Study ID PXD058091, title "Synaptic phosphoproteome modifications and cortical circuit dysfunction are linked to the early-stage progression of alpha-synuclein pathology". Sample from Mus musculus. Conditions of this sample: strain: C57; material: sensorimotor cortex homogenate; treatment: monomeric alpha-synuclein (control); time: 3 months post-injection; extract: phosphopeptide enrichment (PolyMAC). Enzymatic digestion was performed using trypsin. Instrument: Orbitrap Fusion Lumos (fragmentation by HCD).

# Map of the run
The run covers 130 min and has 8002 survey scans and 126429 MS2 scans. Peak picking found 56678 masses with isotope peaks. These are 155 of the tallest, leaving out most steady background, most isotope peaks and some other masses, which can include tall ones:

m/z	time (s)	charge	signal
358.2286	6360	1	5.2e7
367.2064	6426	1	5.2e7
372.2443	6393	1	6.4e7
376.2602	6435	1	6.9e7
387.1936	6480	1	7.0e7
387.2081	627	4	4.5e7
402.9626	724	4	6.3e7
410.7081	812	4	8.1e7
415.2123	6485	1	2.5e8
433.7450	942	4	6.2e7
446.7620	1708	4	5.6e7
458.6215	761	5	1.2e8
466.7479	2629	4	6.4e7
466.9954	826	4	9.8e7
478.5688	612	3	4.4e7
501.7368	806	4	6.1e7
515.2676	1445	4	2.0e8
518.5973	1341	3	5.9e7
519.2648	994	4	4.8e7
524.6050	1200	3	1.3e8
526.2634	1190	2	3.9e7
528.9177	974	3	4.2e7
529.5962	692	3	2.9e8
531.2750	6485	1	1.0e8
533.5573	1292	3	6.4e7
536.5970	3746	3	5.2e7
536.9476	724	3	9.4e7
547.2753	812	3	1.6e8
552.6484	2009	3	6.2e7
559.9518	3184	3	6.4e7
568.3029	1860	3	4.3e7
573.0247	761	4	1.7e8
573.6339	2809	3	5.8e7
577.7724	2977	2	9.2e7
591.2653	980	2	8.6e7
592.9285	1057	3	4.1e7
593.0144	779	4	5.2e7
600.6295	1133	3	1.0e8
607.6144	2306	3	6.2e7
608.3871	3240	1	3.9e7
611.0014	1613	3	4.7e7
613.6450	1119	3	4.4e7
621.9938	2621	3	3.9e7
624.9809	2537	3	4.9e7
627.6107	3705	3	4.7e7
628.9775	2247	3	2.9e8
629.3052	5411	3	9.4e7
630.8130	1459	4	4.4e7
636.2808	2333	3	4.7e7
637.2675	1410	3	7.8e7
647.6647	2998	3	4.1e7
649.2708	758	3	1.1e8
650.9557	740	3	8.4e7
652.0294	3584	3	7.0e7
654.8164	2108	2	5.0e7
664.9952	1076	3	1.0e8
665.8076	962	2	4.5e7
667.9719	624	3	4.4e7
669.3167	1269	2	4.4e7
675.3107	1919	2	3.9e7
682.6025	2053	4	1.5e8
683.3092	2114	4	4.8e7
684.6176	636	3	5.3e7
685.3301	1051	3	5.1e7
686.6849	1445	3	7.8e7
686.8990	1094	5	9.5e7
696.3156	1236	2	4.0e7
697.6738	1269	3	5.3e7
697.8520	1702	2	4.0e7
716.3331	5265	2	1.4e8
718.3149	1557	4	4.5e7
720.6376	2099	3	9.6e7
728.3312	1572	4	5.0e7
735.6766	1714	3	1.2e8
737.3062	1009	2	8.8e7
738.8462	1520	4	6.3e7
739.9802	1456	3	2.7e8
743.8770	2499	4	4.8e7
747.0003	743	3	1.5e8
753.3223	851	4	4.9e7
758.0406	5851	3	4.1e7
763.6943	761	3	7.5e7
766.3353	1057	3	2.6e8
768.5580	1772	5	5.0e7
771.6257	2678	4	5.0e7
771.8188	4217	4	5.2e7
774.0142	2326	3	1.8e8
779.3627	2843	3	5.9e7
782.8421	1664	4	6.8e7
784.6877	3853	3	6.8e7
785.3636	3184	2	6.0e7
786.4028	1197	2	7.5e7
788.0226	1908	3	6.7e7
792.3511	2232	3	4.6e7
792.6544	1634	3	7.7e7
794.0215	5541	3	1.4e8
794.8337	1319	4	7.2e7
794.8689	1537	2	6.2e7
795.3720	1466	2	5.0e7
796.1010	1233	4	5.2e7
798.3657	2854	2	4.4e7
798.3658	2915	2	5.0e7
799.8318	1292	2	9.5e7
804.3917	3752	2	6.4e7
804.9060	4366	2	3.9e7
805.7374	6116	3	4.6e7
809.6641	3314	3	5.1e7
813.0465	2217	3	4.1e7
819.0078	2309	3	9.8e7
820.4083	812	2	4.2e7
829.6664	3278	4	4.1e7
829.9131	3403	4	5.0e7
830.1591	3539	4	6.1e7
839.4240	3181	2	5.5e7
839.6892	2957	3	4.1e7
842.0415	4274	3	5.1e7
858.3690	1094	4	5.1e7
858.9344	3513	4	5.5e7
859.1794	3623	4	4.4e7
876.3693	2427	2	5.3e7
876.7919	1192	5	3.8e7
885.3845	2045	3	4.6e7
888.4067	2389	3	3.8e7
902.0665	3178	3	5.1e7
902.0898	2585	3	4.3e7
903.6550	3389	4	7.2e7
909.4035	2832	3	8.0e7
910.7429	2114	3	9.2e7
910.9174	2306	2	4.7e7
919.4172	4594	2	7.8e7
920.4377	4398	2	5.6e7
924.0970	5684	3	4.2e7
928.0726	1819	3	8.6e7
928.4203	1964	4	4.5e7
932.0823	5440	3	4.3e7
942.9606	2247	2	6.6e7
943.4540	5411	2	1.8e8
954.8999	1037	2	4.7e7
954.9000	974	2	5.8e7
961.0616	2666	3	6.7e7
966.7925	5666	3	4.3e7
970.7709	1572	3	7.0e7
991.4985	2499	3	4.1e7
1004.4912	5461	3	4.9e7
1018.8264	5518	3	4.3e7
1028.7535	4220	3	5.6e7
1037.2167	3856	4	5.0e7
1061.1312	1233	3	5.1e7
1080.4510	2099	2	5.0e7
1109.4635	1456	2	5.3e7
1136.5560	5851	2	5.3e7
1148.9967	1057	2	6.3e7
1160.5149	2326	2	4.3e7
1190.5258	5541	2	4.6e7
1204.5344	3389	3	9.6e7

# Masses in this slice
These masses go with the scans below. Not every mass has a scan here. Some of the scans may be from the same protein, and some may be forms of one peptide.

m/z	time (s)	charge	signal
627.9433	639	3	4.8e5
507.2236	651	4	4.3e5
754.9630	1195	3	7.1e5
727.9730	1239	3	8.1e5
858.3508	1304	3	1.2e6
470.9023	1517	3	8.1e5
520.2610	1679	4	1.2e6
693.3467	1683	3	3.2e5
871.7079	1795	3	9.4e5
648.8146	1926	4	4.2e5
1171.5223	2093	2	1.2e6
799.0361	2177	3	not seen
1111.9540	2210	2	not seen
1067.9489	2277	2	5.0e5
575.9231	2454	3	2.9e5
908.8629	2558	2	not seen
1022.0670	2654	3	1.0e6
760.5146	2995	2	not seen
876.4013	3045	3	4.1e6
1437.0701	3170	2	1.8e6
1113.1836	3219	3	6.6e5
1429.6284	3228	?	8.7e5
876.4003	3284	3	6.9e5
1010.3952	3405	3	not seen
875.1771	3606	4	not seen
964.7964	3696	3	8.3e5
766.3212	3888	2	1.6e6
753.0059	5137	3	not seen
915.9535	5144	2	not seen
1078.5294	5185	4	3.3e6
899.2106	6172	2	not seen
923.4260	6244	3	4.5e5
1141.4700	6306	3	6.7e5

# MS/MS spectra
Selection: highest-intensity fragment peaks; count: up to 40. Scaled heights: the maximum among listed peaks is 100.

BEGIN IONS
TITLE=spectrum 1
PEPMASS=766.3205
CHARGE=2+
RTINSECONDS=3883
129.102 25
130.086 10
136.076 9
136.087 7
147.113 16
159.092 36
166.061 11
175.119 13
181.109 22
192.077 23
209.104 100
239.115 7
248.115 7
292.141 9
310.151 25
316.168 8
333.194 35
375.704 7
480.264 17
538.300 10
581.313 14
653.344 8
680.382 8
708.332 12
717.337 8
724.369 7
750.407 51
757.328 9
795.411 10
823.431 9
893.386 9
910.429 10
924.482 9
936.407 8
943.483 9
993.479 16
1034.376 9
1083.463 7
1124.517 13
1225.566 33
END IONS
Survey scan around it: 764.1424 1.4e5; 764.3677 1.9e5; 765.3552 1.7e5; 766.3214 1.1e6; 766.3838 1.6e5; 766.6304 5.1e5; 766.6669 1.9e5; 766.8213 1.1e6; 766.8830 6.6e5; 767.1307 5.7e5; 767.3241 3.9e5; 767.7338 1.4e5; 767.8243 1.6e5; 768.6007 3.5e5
Peptide candidates:
  AHTMT[Phospho]DDVTFWK (0.99)
From: Clathrin heavy chain 1 (Cltc, Q68FD5)
Peak assignments:
  147.11 y1 +K
  333.19 y2 +W
  480.26 y3 +F
  581.31 y4 +T
  680.38 y5 +V
  795.41 y6 +D
  910.43 y7 +D
  209.10 b2 +AH
  310.15 b3 +T
  129.10 y1-18
  130.09 y1-17
  316.17 y2-17
  993.48 y8-98
  1124.52 y9-98
  1225.57 y10-98
  292.14 b3-18
  1034.38 b9-18
  181.11 a2
  717.34 precursor-98^2
  757.33 precursor-18^2
  239.12 int(HT)
  159.09 immonium W

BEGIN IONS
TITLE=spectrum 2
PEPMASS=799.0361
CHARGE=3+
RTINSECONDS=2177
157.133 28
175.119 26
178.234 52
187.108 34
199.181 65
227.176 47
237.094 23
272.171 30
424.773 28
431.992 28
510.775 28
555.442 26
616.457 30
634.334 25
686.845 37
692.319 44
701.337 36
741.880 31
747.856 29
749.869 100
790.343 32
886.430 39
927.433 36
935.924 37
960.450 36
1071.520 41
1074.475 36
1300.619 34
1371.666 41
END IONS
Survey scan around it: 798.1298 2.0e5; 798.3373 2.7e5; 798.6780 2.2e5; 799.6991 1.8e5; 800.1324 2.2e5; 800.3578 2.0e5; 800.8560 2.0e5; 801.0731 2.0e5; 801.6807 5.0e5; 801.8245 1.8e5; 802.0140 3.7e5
Peptide candidates:
  LLEATS[Phospho]GSGGAAGTAGGAHDLSSTAR (0.40)
  LLEATSGS[Phospho]GGAAGTAGGAHDLSSTAR (0.25)
  LLEAT[Phospho]SGSGGAAGTAGGAHDLSSTAR (0.20)
The fragments leave the site open.
From: Spectrin beta chain (Sptbn4, Q8VIE5)
Peak assignments (first sequence):
  175.12 y1 +R
  886.43 y8
  1071.52 y11 +GGA
  1300.62 y14 +GTA
  1371.67 y15 +A
  227.18 b2 +LL
  935.92 y22-98^2
  199.18 a2

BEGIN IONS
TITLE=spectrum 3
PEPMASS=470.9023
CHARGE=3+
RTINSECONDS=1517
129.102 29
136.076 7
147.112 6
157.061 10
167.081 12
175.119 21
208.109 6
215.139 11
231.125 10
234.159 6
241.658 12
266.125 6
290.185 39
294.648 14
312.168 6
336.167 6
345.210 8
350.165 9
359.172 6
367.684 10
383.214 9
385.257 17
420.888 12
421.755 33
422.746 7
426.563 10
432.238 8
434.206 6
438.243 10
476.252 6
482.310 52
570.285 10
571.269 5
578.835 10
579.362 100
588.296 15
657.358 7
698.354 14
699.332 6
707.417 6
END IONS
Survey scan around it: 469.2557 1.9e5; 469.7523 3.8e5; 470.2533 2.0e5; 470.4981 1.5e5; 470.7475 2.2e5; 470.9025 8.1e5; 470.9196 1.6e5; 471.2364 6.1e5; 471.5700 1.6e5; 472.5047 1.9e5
Peptide candidates:
  SS[Phospho]PSKHQPPPIR (0.70)
  S[Phospho]SPSKHQPPPIR (0.25)
The fragments leave the site open.
From: Dihydropyrimidinase-related protein 1 (Crmp1, P97427)
Peak assignments (first sequence):
  175.12 y1 +R
  385.26 y3 +PI
  482.31 y4 +P
  241.66 y4^2
  579.36 y5 +P
  290.19 y5^2
  707.42 y6 +Q
  422.75 y7^2 +H
  578.84 y10^2 +PSK
  157.06 b2-98
  367.68 b7-98^2
  438.24 precursor-98^3
  266.13 int(HQ)

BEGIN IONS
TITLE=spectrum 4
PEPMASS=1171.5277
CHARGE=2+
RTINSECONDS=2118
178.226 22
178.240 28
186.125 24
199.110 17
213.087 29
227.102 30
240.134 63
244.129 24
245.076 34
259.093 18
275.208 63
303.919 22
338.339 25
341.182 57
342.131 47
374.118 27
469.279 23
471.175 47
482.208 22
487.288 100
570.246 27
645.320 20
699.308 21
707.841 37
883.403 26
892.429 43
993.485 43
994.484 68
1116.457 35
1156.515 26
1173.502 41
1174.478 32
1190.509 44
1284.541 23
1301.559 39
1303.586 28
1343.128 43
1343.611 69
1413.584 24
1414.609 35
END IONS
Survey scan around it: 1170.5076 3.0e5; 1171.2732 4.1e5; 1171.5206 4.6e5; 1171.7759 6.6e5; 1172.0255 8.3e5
Peptide candidates: unassigned

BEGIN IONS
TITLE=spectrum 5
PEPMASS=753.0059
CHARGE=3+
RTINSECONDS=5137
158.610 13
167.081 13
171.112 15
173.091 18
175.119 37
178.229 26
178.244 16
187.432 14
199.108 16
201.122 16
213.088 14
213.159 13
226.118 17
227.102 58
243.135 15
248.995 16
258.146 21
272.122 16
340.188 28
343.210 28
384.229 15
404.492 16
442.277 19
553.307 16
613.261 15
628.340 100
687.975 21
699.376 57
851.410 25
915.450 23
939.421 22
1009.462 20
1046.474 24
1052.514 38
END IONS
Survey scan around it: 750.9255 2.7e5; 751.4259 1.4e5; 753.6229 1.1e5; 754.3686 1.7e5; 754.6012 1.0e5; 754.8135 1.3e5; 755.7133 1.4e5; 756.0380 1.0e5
Peptide candidates: no peptide assigned

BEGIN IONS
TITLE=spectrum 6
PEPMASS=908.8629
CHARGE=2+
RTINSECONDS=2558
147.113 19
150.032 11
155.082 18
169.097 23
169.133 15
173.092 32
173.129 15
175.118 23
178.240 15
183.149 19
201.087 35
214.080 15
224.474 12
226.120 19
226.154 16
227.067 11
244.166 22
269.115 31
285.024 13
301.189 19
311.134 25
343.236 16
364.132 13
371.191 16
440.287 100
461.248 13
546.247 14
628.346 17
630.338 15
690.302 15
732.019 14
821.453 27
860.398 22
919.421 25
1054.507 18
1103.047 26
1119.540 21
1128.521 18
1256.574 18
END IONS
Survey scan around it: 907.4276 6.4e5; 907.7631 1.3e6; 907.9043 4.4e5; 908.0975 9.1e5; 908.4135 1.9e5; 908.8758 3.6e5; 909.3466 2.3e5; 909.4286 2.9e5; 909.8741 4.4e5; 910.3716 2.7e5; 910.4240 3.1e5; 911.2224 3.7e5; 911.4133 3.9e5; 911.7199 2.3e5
Peptide candidates:
  AELGMNDS[Phospho]PSQS[Phospho]PPVK (0.70)
  AELGMNDS[Phospho]PS[Phospho]QSPPVK (0.15)
The fragments leave the site open.
From: Acetyl-coenzyme A synthetase, cytoplasmic (Acss2, Q9QXG4)
Peak assignments (first sequence):
  147.11 y1 +K
  343.24 y3 +PV
  440.29 y4 +P
  919.42 y8
  201.09 b2 +AE
  371.19 b4 +LG
  821.45 y8-98
  173.09 a2

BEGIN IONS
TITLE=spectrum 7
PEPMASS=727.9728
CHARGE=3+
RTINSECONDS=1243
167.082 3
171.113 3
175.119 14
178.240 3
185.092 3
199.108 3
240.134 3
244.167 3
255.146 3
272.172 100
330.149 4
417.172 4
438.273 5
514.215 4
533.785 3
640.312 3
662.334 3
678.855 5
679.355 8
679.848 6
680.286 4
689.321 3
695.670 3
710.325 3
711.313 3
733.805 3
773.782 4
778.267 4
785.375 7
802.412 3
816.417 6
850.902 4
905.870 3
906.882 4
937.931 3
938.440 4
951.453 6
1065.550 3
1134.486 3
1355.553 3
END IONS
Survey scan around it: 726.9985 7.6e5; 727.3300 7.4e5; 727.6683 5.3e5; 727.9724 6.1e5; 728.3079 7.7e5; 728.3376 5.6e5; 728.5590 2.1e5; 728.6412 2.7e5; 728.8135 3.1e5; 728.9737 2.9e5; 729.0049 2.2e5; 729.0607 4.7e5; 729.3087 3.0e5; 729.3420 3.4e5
Peptide candidates:
  MPTQSDEEKSPS[Phospho]PTAEDPR (0.65)
  MPTQSDEEKS[Phospho]PSPTAEDPR (0.20)
  none of these (0.15)
The fragments leave the site open.
From: Metastasis-associated protein MTA3 (Mta3, Q924K8)
Peak assignments (first sequence):
  175.12 y1 +R
  272.17 y2 +P
  785.38 y7
  330.15 b3 +MPT
  255.15 y2-17
  951.45 y9-98
  906.88 b17-98^2
  167.08 int(SP-18)
  171.11 int(PT-28)
  185.09 int(SP)
  199.11 int(PT)
  514.22 int(PTAED)

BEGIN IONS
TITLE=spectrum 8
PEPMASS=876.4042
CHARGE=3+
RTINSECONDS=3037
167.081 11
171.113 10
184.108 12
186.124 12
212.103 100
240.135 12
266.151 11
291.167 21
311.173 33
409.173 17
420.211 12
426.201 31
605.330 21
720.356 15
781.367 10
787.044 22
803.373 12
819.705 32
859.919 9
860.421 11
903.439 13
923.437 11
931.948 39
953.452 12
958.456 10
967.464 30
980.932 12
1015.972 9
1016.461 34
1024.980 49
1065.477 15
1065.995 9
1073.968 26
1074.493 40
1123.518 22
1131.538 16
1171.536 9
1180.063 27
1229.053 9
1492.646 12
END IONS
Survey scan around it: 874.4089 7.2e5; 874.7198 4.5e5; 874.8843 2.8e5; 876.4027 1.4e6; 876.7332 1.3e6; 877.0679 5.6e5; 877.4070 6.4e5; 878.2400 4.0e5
Peptide candidates:
  AVPNVDAGSIIS[Phospho]DTERSDDGKESGK (0.45)
  AVPNVDAGSIISDTERS[Phospho]DDGKESGK (0.35)
  AVPNVDAGSIISDT[Phospho]ERSDDGKESGK (0.15)
The fragments leave the site open.
From: Neurobeachin (Nbea, Q9EPN1)
Peak assignments (first sequence):
  291.17 y3 +SGK
  420.21 y4 +E
  605.33 y6 +GK
  720.36 y7 +D
  980.93 y18^2
  1016.46 y19^2 +A
  1073.97 y20^2 +D
  1123.52 y21^2 +V
  1229.05 y23^2 +PN
  819.71 y23^3
  171.11 b2 +AV
  186.12 y2-18
  1492.65 y14-98
  803.37 y15-98^2
  859.92 y16-98^2
  903.44 y17-98^2
  931.95 y18-98^2
  967.46 y19-98^2
  1024.98 y20-98^2
  1131.54 y22-98^2
  1180.06 y23-98^2
  184.11 int(PN-28)
  212.10 int(PN)
  311.17 int(VPN)
  426.20 int(PNVD)
  860.42 y16-98^2 isotope

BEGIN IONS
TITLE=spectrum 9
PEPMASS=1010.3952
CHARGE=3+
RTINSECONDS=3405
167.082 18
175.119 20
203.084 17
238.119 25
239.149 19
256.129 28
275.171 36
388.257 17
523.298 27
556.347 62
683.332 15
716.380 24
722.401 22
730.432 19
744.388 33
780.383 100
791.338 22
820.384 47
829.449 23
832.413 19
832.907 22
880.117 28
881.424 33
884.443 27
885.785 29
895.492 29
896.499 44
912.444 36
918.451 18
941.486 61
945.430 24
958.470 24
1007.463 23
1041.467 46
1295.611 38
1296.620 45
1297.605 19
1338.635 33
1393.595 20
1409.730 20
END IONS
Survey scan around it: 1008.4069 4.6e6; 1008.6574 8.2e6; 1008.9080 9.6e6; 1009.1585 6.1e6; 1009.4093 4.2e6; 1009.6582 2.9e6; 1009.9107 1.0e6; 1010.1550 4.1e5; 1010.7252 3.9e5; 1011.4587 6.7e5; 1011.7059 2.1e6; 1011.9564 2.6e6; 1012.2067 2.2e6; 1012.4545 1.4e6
Peptide candidates:
  VRPYIAEGES[Phospho]DT[Phospho]DS[Phospho]DLC[Carbamidomethyl]TPC[Carbamidomethyl]GPPPR (0.70)
  VRPY[Phospho]IAEGES[Phospho]DTDS[Phospho]DLC[Carbamidomethyl]TPC[Carbamidomethyl]GPPPR (0.05)
  none of these (0.25)
The fragments leave the site open.
From: Isoform 12 of Potassium voltage-gated channel subfamily KQT member 2 (Kcnq2, Q9Z351-12) (or a close relative), if the peptide is right
Peak assignments (first sequence):
  175.12 y1 +R
  523.30 y5
  683.33 y6 +C[Carbamidomethyl]
  780.38 y7 +P
  881.42 y8 +T
  1041.47 y9 +C[Carbamidomethyl]
  829.45 b7
  239.15 b2-17

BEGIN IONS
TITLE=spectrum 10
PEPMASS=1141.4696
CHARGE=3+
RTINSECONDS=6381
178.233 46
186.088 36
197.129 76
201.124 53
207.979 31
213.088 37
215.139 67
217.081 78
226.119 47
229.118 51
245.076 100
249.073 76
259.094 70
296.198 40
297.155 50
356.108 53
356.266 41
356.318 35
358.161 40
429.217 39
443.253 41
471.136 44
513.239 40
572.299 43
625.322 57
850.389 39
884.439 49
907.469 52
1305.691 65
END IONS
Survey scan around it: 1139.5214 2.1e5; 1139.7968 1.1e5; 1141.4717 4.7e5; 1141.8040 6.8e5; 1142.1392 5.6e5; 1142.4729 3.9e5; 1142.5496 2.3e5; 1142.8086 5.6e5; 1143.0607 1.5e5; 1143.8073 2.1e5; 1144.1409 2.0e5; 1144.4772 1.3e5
Peptide candidates:
  LTVEEATASVSEGGGLQGIS[Phospho]MKDSDEEDEEDD (0.20)
  LTVEEATAS[Phospho]VSEGGGLQGISMKDSDEEDEEDD (0.15)
  LTVEEATASVSEGGGLQGISMKDS[Phospho]DEEDEEDD (0.10)
  LTVEEAT[Phospho]ASVSEGGGLQGISMKDSDEEDEEDD (0.10)
  none of these (0.45)
The fragments leave the site open.
From: Calcium-dependent secretion activator 1 (Cadps, Q80TJ1), if the peptide is right
Peak assignments (first sequence):
  249.07 y2 +DD
  215.14 b2 +LT
  443.25 b4 +VE
  572.30 b5 +E
  197.13 b2-18
  296.20 b3-18
  625.32 b6-18
  884.44 b9-18
  358.16 int(VEE)

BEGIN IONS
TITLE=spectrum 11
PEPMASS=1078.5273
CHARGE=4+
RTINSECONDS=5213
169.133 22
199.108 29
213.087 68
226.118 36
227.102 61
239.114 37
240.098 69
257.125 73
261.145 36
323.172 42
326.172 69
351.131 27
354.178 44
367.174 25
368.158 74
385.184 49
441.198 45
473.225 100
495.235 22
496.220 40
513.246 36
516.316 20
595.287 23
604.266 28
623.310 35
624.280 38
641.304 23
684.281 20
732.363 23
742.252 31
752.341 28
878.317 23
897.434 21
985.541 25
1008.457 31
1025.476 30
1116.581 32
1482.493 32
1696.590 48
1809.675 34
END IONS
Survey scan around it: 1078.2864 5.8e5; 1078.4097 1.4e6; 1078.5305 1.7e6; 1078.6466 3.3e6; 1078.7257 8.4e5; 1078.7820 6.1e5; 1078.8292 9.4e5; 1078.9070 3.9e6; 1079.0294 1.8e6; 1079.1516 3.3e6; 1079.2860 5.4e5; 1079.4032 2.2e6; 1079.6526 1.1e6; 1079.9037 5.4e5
Peptide candidates:
  QQQQQQQQQQQQQEQLYKMQHWQPVYPPPSHPQR (0.60)
  none of these (0.40)
From: Proline-rich coiled-coil 2B (Prrc2b, F8WHT3), if the peptide is right
Peak assignments:
  257.13 b2 +QQ
  385.18 b3 +Q
  513.25 b4 +Q
  641.30 b5 +Q
  897.43 b7 +QQ
  1025.48 b8 +Q
  239.11 b2-18
  240.10 b2-17
  367.17 b3-18
  368.16 b3-17
  495.24 b4-18
  496.22 b4-17
  624.28 b5-17
  752.34 b6-17
  1008.46 b8-17

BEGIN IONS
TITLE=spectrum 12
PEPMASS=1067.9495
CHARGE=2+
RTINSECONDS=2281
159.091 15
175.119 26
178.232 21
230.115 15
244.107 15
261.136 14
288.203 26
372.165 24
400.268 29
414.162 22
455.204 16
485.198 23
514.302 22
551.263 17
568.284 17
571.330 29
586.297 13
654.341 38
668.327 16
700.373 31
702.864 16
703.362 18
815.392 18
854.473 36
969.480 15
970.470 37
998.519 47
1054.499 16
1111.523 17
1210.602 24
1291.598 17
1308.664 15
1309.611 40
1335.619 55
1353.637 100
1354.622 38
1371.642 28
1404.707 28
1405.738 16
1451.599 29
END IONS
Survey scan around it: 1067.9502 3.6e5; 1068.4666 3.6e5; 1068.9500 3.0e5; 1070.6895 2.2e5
Peptide candidates:
  WGQT[Phospho]LPTTSST[Phospho]DEGNPKR (0.15)
  WGQTLPT[Phospho]TSST[Phospho]DEGNPKR (0.10)
  WGQTLPTTS[Phospho]ST[Phospho]DEGNPKR (0.10)
  WGQTLPTTSS[Phospho]T[Phospho]DEGNPKR (0.10)
  none of these (0.55)
The fragments leave the site open.
From: Spectrin beta chain (Sptbn4, Q8VIE5), if the peptide is right
Peak assignments (first sequence):
  175.12 y1 +R
  400.27 y3 +PK
  514.30 y4 +N
  571.33 y5 +G
  700.37 y6 +E
  815.39 y7 +D
  244.11 b2 +WG
  372.17 b3 +Q
  1371.64 y13-98
  1451.60 y13-18
  455.20 b4-98
  568.28 b5-98
  159.09 immonium W

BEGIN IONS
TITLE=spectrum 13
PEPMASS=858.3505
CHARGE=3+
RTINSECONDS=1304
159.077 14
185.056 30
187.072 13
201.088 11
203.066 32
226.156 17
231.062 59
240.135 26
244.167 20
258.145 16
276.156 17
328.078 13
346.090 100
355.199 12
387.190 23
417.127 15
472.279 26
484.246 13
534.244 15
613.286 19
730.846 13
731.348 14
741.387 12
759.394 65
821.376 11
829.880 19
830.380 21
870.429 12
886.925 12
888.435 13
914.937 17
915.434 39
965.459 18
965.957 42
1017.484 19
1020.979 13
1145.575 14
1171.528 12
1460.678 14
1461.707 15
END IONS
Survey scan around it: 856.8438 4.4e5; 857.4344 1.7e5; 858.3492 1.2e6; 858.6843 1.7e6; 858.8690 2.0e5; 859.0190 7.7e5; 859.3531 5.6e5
Peptide candidates:
  DDDAETGLT[Phospho]DGEEKEEPKEEEK (0.95)
From: Synaptotagmin-1 (Syt1, P46096)
Peak assignments:
  276.16 y2 +EK
  534.24 y4 +EE
  759.39 y6 +PK
  888.44 y7 +E
  1017.48 y8 +E
  1145.58 y9 +K
  1460.68 y12 +GEE
  730.85 y12^2
  231.06 b2 +DD
  346.09 b3 +D
  417.13 b4 +A
  258.15 y2-18
  387.19 y3-18
  741.39 y6-18
  870.43 y7-18
  829.88 y14-98^2
  914.94 y16-98^2
  965.46 y17-98^2
  328.08 b3-18
  203.07 a2
  159.08 int(TG)
  187.07 int(DA)
  201.09 int(AE)
  226.16 int(PK)
  355.20 int(EPK)
  484.25 int(KEEP)
  613.29 int(PKEEE)
  731.35 y12^2 isotope
  830.38 y14-98^2 isotope
  965.96 y17-98^2 isotope

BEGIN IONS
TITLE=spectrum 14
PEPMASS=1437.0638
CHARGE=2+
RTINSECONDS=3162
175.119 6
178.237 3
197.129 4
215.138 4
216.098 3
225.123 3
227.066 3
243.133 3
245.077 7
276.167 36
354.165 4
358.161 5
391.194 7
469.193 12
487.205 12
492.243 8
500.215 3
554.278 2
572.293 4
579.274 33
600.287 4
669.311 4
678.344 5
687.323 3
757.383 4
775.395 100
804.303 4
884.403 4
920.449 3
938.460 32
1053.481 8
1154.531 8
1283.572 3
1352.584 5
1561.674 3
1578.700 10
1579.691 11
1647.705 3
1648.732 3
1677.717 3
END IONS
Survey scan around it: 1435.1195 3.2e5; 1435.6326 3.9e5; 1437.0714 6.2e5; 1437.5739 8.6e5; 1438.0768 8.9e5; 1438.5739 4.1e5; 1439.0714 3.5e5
Peptide candidates:
  EIEDLSQSQS[Phospho]PES[Phospho]ETDYPVSTDTR (0.65)
  EIEDLSQS[Phospho]QSPES[Phospho]ETDYPVSTDTR (0.20)
  none of these (0.15)
The fragments leave the site open.
From: Neurobeachin (Nbea, Q9EPN1)
Peak assignments (first sequence):
  175.12 y1 +R
  276.17 y2 +T
  391.19 y3 +D
  492.24 y4 +T
  579.27 y5 +S
  678.34 y6 +V
  775.40 y7 +P
  938.46 y8 +Y
  1053.48 y9 +D
  1154.53 y10 +T
  1283.57 y11 +E
  243.13 b2 +EI
  487.21 b4 +ED
  600.29 b5 +L
  687.32 b6 +S
  757.38 y7-18
  920.45 y8-18
  1352.58 y12-98
  1578.70 y14-98
  225.12 b2-18
  354.17 b3-18
  469.19 b4-18
  669.31 b6-18
  884.40 b8-18
  215.14 a2
  572.29 a5
  197.13 int(PV)
  216.10 int(SQ)
  227.07 int(ED-18)
  245.08 int(ED)
  358.16 int(IED)
  1579.69 y14-98 isotope

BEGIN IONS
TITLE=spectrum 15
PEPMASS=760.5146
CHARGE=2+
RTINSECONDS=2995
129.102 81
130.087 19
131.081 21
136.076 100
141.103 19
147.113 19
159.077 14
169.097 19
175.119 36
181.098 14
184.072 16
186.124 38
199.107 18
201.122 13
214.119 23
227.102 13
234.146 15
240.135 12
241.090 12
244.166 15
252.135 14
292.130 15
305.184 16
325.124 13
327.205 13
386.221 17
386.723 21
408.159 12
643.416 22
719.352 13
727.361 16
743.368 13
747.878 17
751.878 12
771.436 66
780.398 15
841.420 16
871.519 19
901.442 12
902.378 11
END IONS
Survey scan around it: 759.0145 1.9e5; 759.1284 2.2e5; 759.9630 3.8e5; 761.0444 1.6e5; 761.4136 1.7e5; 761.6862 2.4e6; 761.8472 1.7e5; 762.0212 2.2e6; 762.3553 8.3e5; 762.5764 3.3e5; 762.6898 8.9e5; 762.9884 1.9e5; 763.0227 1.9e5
Peptide candidates:
  KPAKPLLSKIRLR (0.60)
  none of these (0.40)
From: Histone-lysine N-methyltransferase KMT5B (Kmt5b, Q3U8K7), if the peptide is right
Peak assignments:
  175.12 y1 +R

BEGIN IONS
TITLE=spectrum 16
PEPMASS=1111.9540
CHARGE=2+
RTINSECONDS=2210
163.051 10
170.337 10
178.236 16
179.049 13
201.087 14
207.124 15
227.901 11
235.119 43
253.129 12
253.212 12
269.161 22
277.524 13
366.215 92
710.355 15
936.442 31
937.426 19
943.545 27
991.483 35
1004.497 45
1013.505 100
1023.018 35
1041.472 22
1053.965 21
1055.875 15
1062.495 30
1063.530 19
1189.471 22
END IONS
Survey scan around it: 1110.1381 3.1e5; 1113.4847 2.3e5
Peptide candidates:
  AEDSYTSQHTS[Phospho]PESEGAPHL (0.55)
  AEDSYTSQHT[Phospho]SPESEGAPHL (0.15)
  AEDSYTS[Phospho]QHTSPESEGAPHL (0.10)
  AEDS[Phospho]YTSQHTSPESEGAPHL (0.05)
  none of these (0.15)
The fragments leave the site open.
From: Epidermal growth factor receptor kinase substrate 8-like protein 2 (Eps8l2, Q99K30)
Peak assignments (first sequence):
  269.16 y2 +HL
  366.22 y3 +P
  710.36 y7
  936.44 y9 +PE
  201.09 b2 +AE
  1189.47 b11-98

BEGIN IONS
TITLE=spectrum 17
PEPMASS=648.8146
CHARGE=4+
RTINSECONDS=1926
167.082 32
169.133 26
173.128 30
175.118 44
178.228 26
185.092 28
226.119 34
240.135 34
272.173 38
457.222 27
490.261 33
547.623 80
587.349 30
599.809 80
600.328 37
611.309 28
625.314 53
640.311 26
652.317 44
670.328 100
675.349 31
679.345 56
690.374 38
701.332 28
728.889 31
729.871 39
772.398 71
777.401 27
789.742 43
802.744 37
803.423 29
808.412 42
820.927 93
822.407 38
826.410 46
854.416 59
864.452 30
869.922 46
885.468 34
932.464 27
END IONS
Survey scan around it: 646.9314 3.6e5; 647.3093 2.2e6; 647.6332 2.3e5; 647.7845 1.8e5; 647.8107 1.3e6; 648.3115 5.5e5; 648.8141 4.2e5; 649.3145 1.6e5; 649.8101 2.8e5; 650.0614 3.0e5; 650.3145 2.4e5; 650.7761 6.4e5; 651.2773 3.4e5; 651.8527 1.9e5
Peptide candidates:
  AGGGRPSSPSPSVVS[Phospho]EKEKEELER (0.90)
From: Calcium-dependent secretion activator 1 (Cadps, Q80TJ1)
Peak assignments:
  175.12 y1 +R
  803.42 y6
  932.46 y7 +E
  869.92 y14^2
  670.33 b8
  854.42 b10 +PS
  679.35 y11-98^2
  728.89 y12-98^2
  772.40 y13-98^2
  820.93 y14-98^2
  864.45 y15-98^2
  652.32 b8-18

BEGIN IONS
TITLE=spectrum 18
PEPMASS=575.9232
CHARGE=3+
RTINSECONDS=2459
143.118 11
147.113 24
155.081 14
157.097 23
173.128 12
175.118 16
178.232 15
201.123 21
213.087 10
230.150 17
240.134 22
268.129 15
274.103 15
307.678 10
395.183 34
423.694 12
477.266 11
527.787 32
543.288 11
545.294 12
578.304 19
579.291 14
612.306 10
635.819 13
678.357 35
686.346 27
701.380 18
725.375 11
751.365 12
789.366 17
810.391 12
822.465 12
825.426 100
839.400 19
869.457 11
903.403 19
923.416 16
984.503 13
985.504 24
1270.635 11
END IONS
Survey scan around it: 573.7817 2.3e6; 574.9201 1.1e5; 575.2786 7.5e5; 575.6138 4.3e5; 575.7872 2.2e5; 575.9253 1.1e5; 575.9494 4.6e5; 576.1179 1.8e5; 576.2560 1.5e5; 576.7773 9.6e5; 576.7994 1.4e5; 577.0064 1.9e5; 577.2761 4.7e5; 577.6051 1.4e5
Peptide candidates:
  SSSLT[Phospho]PGLGGPDSM[Oxidation]APR (0.55)
  S[Phospho]SSLTPGLGGPDSM[Oxidation]APR (0.15)
  SS[Phospho]SLTPGLGGPDSM[Oxidation]APR (0.10)
  SSS[Phospho]LTPGLGGPDSM[Oxidation]APR (0.10)
The fragments leave the site open.
From: Protein shisa-7 (Shisa7, Q8C3Q5)
Peak assignments (first sequence):
  175.12 y1 +R
  789.37 y7
  395.18 y7^2
  423.69 y8^2 +G
  903.40 y9 +G
  839.40 y9-64
  612.31 b7-98

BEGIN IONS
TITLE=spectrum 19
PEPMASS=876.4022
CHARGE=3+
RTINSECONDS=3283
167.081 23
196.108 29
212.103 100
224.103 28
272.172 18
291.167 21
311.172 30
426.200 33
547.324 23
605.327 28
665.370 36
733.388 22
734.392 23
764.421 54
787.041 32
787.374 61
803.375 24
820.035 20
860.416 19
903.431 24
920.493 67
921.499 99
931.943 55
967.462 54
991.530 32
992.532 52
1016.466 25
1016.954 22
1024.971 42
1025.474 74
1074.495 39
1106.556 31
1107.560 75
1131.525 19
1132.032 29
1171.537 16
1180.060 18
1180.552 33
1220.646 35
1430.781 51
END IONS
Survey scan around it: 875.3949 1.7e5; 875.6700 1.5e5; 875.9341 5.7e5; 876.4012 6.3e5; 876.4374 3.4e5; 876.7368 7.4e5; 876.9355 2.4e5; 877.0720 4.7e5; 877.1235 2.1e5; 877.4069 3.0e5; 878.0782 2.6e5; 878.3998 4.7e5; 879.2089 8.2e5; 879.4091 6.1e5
Peptide candidates:
  AVPNVDAGSIIS[Phospho]DTERSDDGKESGK (0.45)
  AVPNVDAGSIISDTERS[Phospho]DDGKESGK (0.30)
  AVPNVDAGSIISDT[Phospho]ERSDDGKESGK (0.10)
The fragments leave the site open.
From: Neurobeachin (Nbea, Q9EPN1)
Peak assignments (first sequence):
  291.17 y3 +SGK
  605.33 y6 +GKE
  1016.47 y19^2
  803.38 y15-98^2
  903.43 y17-98^2
  931.94 y18-98^2
  967.46 y19-98^2
  1024.97 y20-98^2
  1074.50 y21-98^2
  1131.53 y22-98^2
  1180.06 y23-98^2
  311.17 int(VPN)
  426.20 int(PNVD)
  1025.47 y20-98^2 isotope
  1132.03 y22-98^2 isotope
  1180.55 y23-98^2 isotope

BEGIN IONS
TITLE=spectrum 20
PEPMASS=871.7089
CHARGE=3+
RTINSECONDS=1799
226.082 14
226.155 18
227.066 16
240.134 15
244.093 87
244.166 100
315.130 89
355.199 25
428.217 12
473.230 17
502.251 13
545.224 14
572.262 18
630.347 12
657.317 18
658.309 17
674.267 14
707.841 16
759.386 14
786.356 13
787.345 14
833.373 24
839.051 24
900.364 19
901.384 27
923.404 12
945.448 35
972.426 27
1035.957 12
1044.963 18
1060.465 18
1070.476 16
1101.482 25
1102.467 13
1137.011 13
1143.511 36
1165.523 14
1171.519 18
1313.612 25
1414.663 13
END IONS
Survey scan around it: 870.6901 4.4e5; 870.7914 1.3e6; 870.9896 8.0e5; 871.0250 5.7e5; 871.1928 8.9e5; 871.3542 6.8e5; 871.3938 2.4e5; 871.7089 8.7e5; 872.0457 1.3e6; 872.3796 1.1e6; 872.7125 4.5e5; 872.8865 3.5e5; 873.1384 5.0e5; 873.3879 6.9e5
Peptide candidates:
  DQALKDDDAETGLT[Phospho]DGEEKEEPK (0.98)
From: Synaptotagmin-1 (Syt1, P46096)
Peak assignments:
  244.17 y2 +PK
  502.25 y4 +EE
  630.35 y5 +K
  759.39 y6 +E
  945.45 y8 +GE
  473.23 y8^2
  1060.47 y9 +D
  244.09 b2 +DQ
  315.13 b3 +A
  428.22 b4 +L
  786.36 b7 +KDD
  901.38 b8 +D
  972.43 b9 +A
  1101.48 b10 +E
  226.16 y2-18
  355.20 y3-18
  1143.51 y10-98
  572.26 y10-98^2
  1313.61 y12-98
  657.32 y12-98^2
  1414.66 y13-98
  707.84 y13-98^2
  226.08 b2-18
  227.07 b2-17
  839.05 precursor-98^3

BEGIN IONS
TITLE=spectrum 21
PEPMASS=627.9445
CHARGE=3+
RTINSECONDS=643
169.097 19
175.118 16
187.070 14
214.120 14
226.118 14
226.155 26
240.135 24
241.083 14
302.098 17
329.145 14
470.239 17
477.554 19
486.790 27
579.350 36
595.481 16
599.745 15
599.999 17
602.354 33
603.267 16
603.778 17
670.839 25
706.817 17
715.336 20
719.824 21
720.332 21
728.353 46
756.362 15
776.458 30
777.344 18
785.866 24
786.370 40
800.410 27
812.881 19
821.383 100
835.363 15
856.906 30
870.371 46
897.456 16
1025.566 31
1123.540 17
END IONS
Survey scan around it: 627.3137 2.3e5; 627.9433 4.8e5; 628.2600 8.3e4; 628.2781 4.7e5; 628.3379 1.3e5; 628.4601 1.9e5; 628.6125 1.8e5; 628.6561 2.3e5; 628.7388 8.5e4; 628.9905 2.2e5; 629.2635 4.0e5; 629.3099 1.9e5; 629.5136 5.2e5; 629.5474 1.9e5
Peptide candidates:
  AAADDGEEPKS[Phospho]EPETKK (0.95)
From: DNA repair nuclease/redox regulator APEX1 (Apex1, P28352)
Peak assignments:
  602.35 y5
  1123.54 y9
  719.82 y12^2 +GEE
  777.34 y13^2 +D
  870.37 y15^2 +AD
  214.12 b3 +AAA
  329.15 b4 +D
  800.41 y7-98
  1025.57 y9-98
  670.84 y12-98^2
  728.35 y13-98^2
  785.87 y14-98^2
  821.38 y15-98^2
  856.91 y16-98^2
  187.07 int(AD)
  226.16 int(PK)
  302.10 int(ADD)
  720.33 y12^2 isotope
  786.37 y14-98^2 isotope

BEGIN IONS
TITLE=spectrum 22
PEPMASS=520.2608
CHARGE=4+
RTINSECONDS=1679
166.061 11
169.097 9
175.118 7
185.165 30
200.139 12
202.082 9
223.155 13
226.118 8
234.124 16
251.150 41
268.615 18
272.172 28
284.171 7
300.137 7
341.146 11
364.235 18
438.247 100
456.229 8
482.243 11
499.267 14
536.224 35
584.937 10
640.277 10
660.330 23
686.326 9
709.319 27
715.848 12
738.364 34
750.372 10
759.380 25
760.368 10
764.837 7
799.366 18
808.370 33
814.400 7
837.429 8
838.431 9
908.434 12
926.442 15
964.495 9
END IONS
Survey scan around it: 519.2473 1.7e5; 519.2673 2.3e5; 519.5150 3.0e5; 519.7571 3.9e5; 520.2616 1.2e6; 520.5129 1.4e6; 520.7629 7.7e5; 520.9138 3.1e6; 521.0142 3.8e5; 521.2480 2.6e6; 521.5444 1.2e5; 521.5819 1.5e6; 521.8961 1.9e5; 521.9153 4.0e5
Peptide candidates:
  VILHPTPNS[Phospho]PKQSEWHK (0.90)
From: Calcium-dependent secretion activator 1 (Cadps, Q80TJ1)
Peak assignments:
  284.17 y2 +HK
  686.33 y5 +SEW
  814.40 y6 +Q
  709.32 y11^2
  808.37 y13^2 +PT
  584.94 y14^3 +H
  660.33 y16^3 +IL
  759.38 y13-98^2
  799.37 y13-18^2
  185.17 a2
  364.24 int(ILH)

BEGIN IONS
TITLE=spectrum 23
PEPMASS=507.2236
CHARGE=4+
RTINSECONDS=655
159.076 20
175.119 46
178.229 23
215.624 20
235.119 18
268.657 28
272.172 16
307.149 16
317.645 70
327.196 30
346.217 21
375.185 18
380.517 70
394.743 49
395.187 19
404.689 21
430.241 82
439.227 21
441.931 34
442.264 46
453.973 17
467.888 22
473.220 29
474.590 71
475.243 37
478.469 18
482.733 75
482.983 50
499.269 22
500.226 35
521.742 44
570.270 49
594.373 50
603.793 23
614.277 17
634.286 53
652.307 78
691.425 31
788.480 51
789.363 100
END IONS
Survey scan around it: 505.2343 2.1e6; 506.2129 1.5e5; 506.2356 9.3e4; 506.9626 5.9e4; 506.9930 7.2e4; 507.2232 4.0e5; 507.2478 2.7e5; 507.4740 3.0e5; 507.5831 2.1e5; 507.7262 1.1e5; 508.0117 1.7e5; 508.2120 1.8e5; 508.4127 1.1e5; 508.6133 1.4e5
Peptide candidates:
  DAPRPDHPPHDGHS[Phospho]PASR (0.90)
From: pre-mRNA 3' end processing protein WDR33 (Wdr33, Q8K4P0)
Peak assignments:
  175.12 y1 +R
  430.24 y4 +PAS
  215.62 y4^2
  478.47 y17^4
  652.31 b6
  789.36 b7 +H
  395.19 b7^2
  499.27 y5-98
  404.69 y8-98^2
  473.22 y9-98^2
  521.74 y10-98^2
  570.27 y11-98^2
  159.08 a2
  482.73 precursor-98^4
  235.12 int(HP)
  482.98 precursor-98^4 isotope

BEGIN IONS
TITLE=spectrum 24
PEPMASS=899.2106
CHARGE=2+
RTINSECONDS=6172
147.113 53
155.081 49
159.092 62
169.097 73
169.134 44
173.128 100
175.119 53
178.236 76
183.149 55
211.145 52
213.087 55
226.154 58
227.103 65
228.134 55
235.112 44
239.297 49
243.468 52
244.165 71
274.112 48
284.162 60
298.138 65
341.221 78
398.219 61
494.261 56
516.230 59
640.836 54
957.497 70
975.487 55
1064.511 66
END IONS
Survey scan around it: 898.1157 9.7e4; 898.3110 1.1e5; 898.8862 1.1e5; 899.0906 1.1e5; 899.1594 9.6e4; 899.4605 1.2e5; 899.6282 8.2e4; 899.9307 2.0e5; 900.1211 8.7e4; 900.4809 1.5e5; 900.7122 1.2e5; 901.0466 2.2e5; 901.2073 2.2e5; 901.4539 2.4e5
Peptide candidates: unknown

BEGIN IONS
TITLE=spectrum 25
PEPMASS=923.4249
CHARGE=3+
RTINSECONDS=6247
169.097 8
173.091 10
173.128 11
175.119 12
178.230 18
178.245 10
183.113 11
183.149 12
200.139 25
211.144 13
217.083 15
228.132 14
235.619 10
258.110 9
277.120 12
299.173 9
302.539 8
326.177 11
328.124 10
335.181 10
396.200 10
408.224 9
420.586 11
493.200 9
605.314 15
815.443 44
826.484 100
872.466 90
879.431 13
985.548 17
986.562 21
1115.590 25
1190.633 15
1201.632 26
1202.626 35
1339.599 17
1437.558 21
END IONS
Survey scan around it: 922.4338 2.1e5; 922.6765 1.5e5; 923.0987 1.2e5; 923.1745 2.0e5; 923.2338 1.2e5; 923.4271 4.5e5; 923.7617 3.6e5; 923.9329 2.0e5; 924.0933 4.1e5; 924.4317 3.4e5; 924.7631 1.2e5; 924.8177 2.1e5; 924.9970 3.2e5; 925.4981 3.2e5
Peptide candidates:
  KGSLS[Phospho]IEDTFES[Phospho]ISELGPLELMGR (0.25)
  KGS[Phospho]LSIEDTFES[Phospho]ISELGPLELMGR (0.20)
  KGS[Phospho]LS[Phospho]IEDTFESISELGPLELMGR (0.10)
  KGSLS[Phospho]IEDT[Phospho]FESISELGPLELMGR (0.10)
  none of these (0.35)
The fragments leave the site open.
From: Synaptotagmin-12 (Syt12, Q920N7), if the peptide is right
Peak assignments (first sequence):
  175.12 y1 +R
  605.31 y5
  815.44 y7 +PL
  408.22 y7^2
  872.47 y8 +G
  985.55 y9 +L
  1201.63 y11 +SE
  277.12 b5^2
  169.10 b2-17
  228.13 b5-98^2
  1202.63 y11 isotope

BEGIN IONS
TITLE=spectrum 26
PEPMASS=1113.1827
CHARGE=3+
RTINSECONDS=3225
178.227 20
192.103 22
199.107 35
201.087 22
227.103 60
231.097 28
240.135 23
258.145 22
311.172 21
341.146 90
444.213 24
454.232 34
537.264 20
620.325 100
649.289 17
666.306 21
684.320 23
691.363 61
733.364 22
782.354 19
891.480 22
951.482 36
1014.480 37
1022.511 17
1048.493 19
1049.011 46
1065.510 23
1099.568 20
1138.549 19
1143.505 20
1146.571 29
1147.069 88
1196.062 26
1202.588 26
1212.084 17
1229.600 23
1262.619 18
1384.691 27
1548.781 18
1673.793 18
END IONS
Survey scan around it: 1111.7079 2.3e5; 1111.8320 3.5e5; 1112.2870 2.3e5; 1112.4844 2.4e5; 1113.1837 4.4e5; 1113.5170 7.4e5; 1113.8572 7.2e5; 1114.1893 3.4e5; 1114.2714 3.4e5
Peptide candidates:
  YTPENLTEPVS[Phospho]PSASHYGVEHATVAPTSSTK (0.35)
  YTPENLTEPVSPSAS[Phospho]HYGVEHATVAPTSSTK (0.15)
  YTPENLTEPVSPS[Phospho]ASHYGVEHATVAPTSSTK (0.10)
  none of these (0.40)
The fragments leave the site open.
From: Tyrosine-protein kinase Yes (Yes1, Q04736), if the peptide is right
Peak assignments (first sequence):
  620.33 y6
  691.36 y7 +A
  891.48 y9 +TV
  1099.57 y11 +HA
  1146.57 y23-98^2
  341.15 int(PEN)
  454.23 int(PENL)
  684.32 int(PENLTE)

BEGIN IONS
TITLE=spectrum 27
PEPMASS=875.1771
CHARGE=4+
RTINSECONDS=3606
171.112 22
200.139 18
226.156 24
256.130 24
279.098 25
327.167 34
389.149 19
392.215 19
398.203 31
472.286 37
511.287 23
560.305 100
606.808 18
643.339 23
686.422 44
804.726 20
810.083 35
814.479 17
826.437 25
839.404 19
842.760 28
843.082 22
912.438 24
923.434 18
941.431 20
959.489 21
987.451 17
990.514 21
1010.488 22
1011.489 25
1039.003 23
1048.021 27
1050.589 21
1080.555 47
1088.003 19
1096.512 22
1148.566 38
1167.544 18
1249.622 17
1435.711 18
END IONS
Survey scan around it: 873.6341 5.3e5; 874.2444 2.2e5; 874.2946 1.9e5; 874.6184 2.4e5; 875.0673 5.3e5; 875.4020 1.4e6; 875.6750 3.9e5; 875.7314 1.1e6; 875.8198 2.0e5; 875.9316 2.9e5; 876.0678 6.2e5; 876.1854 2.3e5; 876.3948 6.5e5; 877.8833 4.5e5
Peptide candidates:
  AKVET[Phospho]PPLSAS[Phospho]PPQQRPPGPGTGDSAQTLPSLR (0.40)
  AKVET[Phospho]PPLS[Phospho]ASPPQQRPPGPGTGDSAQTLPSLR (0.05)
  none of these (0.55)
The fragments leave the site open.
From: TSC22 domain family protein 4 (Tsc22d4, Q9EQN3), if the peptide is right
Peak assignments (first sequence):
  472.29 y4
  686.42 y6 +TL
  814.48 y7 +Q
  1080.56 y21^2
  200.14 b2 +AK
  959.49 y19-17^2
  511.29 b5-98

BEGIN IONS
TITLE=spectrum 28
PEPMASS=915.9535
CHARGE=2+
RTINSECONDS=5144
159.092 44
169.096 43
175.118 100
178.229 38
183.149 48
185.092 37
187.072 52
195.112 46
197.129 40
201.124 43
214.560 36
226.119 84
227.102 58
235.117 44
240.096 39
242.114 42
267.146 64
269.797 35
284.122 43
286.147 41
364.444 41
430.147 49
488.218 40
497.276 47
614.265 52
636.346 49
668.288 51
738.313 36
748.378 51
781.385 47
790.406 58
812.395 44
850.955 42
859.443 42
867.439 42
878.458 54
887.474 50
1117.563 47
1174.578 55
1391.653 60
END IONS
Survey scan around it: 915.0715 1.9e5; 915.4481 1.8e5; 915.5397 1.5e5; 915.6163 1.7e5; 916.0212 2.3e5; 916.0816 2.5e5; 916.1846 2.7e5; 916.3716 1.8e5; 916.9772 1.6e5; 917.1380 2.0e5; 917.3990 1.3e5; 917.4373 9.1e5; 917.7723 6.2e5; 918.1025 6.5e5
Peptide candidates: no peptide assigned

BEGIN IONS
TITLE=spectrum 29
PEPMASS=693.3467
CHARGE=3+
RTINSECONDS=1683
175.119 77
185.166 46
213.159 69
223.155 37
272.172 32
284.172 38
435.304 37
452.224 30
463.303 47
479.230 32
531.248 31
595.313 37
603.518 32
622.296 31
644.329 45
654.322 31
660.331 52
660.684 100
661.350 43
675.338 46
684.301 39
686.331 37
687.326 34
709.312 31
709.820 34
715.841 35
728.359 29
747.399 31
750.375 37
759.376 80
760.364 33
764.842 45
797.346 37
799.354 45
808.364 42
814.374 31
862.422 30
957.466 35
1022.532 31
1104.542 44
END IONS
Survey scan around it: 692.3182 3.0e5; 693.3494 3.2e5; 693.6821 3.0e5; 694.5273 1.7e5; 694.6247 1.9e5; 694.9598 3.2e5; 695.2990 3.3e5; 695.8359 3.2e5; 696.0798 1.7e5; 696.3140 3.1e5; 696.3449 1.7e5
The same neutral mass as scan 22, in a different charge state and at about the same time. Shared peaks include scan 22's y2, y5, y11^2 and y13^2.
Peptide candidates:
  VILHPTPNS[Phospho]PKQSEWHK (0.90)
From: Calcium-dependent secretion activator 1 (Cadps, Q80TJ1)
Peak assignments:
  284.17 y2 +HK
  686.33 y5 +SEW
  814.37 y6 +Q
  709.31 y11^2
  808.36 y13^2 +PT
  213.16 b2 +VI
  463.30 b4 +LH
  797.35 y6-17
  660.33 y11-98^2
  759.38 y13-98^2
  799.35 y13-18^2
  957.47 b16-18^2
  185.17 a2
  435.30 a4
  660.68 precursor-98^3
  709.82 y11^2 isotope

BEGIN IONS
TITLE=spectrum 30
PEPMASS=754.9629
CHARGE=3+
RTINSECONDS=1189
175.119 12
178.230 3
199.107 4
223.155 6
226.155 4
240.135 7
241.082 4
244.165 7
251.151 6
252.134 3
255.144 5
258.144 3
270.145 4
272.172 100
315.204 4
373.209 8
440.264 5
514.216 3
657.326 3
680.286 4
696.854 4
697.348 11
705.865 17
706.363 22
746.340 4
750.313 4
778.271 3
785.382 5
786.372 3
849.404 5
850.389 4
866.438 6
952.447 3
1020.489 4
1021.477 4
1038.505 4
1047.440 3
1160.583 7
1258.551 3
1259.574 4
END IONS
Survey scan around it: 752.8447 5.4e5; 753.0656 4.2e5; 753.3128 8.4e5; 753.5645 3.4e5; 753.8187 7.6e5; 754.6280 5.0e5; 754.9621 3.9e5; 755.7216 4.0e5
Peptide candidates:
  MPTQSDEEKS[Phospho]PS[Phospho]PTAEDPR selected as M+1 (0.35)
  MPTQS[Phospho]DEEKS[Phospho]PSPTAEDPR selected as M+1 (0.05)
  MPTQS[Phospho]DEEKSPS[Phospho]PTAEDPR selected as M+1 (0.05)
  MPT[Phospho]QSDEEKS[Phospho]PSPTAEDPR selected as M+1 (0.05)
  none of these (0.50)
The fragments leave the site open.
From: Metastasis-associated protein MTA3 (Mta3, Q924K8), if the peptide is right
Peak assignments (first sequence):
  175.12 y1 +R
  272.17 y2 +P
  785.38 y7
  255.14 y2-17
  252.13 int(PTA-18)
  270.15 int(PTA)
  514.22 int(PTAED)

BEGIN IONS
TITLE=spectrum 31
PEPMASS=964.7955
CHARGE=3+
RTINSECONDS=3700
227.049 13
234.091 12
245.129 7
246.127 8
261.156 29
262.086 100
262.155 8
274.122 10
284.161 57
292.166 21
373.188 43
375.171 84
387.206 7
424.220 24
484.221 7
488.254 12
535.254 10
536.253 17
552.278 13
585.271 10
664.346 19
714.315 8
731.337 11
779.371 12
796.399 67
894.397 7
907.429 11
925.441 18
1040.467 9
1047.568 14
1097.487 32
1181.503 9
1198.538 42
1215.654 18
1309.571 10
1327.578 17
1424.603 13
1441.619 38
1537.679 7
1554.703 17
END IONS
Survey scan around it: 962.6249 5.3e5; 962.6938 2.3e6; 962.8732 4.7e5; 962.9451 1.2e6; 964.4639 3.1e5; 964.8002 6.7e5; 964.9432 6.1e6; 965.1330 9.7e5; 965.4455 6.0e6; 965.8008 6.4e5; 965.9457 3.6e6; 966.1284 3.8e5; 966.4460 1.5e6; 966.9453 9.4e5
Peptide candidates:
  S[Phospho]QESLTEHPSEMLKPAPSISSISQTK (0.55)
  none of these (0.45)
From: Neurobeachin (Nbea, Q9EPN1), if the peptide is right
Peak assignments:
  1047.57 y10
  1215.65 y12 +PA
  894.40 b8-98
Likely also present: TC[Carbamidomethyl]LLNETGDEPFQYKN, charge 2, m/z 964.94; its peaks: y2 261.16, b2 262.09, b3 375.17, y3 424.22, b4 488.25, y4 552.28, b6 731.34, y6 796.40, y7 925.44, y8 1040.47, y9 1097.49, y10 1198.54, y11 1327.58, y12 1441.62, y13 1554.70

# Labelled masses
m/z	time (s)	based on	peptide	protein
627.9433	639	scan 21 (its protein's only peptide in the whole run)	AAADDGEEPKS[Phospho]EPETKK	Apex1 (rests on one peptide)
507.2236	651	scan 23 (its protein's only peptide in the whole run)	DAPRPDHPPHDGHS[Phospho]PASR	Wdr33 (rests on one peptide)
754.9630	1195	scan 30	MPTQSDEEKS[Phospho]PS[Phospho]PTAEDPR selected as M+1 (only a guess)	Mta3, if the peptide is right
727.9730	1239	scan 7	MPTQSDEEKSPS[Phospho]PTAEDPR (site uncertain)	Mta3
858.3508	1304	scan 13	DDDAETGLT[Phospho]DGEEKEEPKEEEK	Syt1
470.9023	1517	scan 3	SS[Phospho]PSKHQPPPIR (site uncertain)	Crmp1
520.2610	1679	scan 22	VILHPTPNS[Phospho]PKQSEWHK	Cadps
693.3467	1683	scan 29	VILHPTPNS[Phospho]PKQSEWHK	Cadps
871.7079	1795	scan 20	DQALKDDDAETGLT[Phospho]DGEEKEEPK	Syt1
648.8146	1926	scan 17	AGGGRPSSPSPSVVS[Phospho]EKEKEELER	Cadps
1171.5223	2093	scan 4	no label	-
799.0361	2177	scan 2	LLEATS[Phospho]GSGGAAGTAGGAHDLSSTAR (site uncertain)	Sptbn4
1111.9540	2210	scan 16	AEDSYTSQHTS[Phospho]PESEGAPHL (site uncertain)	Eps8l2
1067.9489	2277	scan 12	WGQT[Phospho]LPTTSST[Phospho]DEGNPKR (only a guess)	Sptbn4, if the peptide is right
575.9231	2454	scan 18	SSSLT[Phospho]PGLGGPDSM[Oxidation]APR (site uncertain)	Shisa7
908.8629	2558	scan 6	AELGMNDS[Phospho]PSQS[Phospho]PPVK (site uncertain)	Acss2
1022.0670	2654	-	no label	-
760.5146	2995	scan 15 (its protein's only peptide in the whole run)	KPAKPLLSKIRLR (uncertain)	Kmt5b, if the peptide is right (rests on one peptide)
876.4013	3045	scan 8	AVPNVDAGSIIS[Phospho]DTERSDDGKESGK (site uncertain)	Nbea
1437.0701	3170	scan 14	EIEDLSQSQS[Phospho]PES[Phospho]ETDYPVSTDTR (site uncertain)	Nbea
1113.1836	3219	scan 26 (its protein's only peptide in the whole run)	YTPENLTEPVS[Phospho]PSASHYGVEHATVAPTSSTK (only a guess)	Yes1, if the peptide is right (rests on one peptide)
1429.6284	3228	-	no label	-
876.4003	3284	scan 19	AVPNVDAGSIIS[Phospho]DTERSDDGKESGK (site uncertain)	Nbea
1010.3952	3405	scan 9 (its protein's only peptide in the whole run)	VRPYIAEGES[Phospho]DT[Phospho]DS[Phospho]DLC[Carbamidomethyl]TPC[Carbamidomethyl]GPPPR (uncertain)	Kcnq2 (or a close relative), if the peptide is right (rests on one peptide)
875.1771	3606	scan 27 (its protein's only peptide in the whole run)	AKVET[Phospho]PPLSAS[Phospho]PPQQRPPGPGTGDSAQTLPSLR (only a guess)	Tsc22d4, if the peptide is right (rests on one peptide)
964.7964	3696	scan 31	S[Phospho]QESLTEHPSEMLKPAPSISSISQTK (uncertain)	Nbea, if the peptide is right
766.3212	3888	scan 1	AHTMT[Phospho]DDVTFWK	Cltc
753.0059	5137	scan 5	no label	-
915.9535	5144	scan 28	no label	-
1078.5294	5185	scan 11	QQQQQQQQQQQQQEQLYKMQHWQPVYPPPSHPQR (uncertain)	Prrc2b, if the peptide is right
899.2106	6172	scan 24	no label	-
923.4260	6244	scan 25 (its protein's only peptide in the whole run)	KGSLS[Phospho]IEDTFES[Phospho]ISELGPLELMGR (only a guess)	Syt12, if the peptide is right (rests on one peptide)
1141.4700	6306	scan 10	LTVEEATASVSEGGGLQGIS[Phospho]MKDSDEEDEEDD (only a guess)	Cadps, if the peptide is right

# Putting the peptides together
- Scans 8, 14 and 19: 2 peptides of Neurobeachin (Nbea, Q9EPN1). These scans cover residues 992-1015 and 1241-1265 of its 2936 residues. Scan 31 may belong here too.
- Scans 13 and 20: 2 peptides of Synaptotagmin-1 (Syt1, P46096). These scans cover residues 115-141 of its 421 residues.
- Scans 17, 22 and 29: 2 peptides of Calcium-dependent secretion activator 1 (Cadps, Q80TJ1). These scans cover residues 82-105 and 478-494 of its 1355 residues. Scan 10 may belong here too.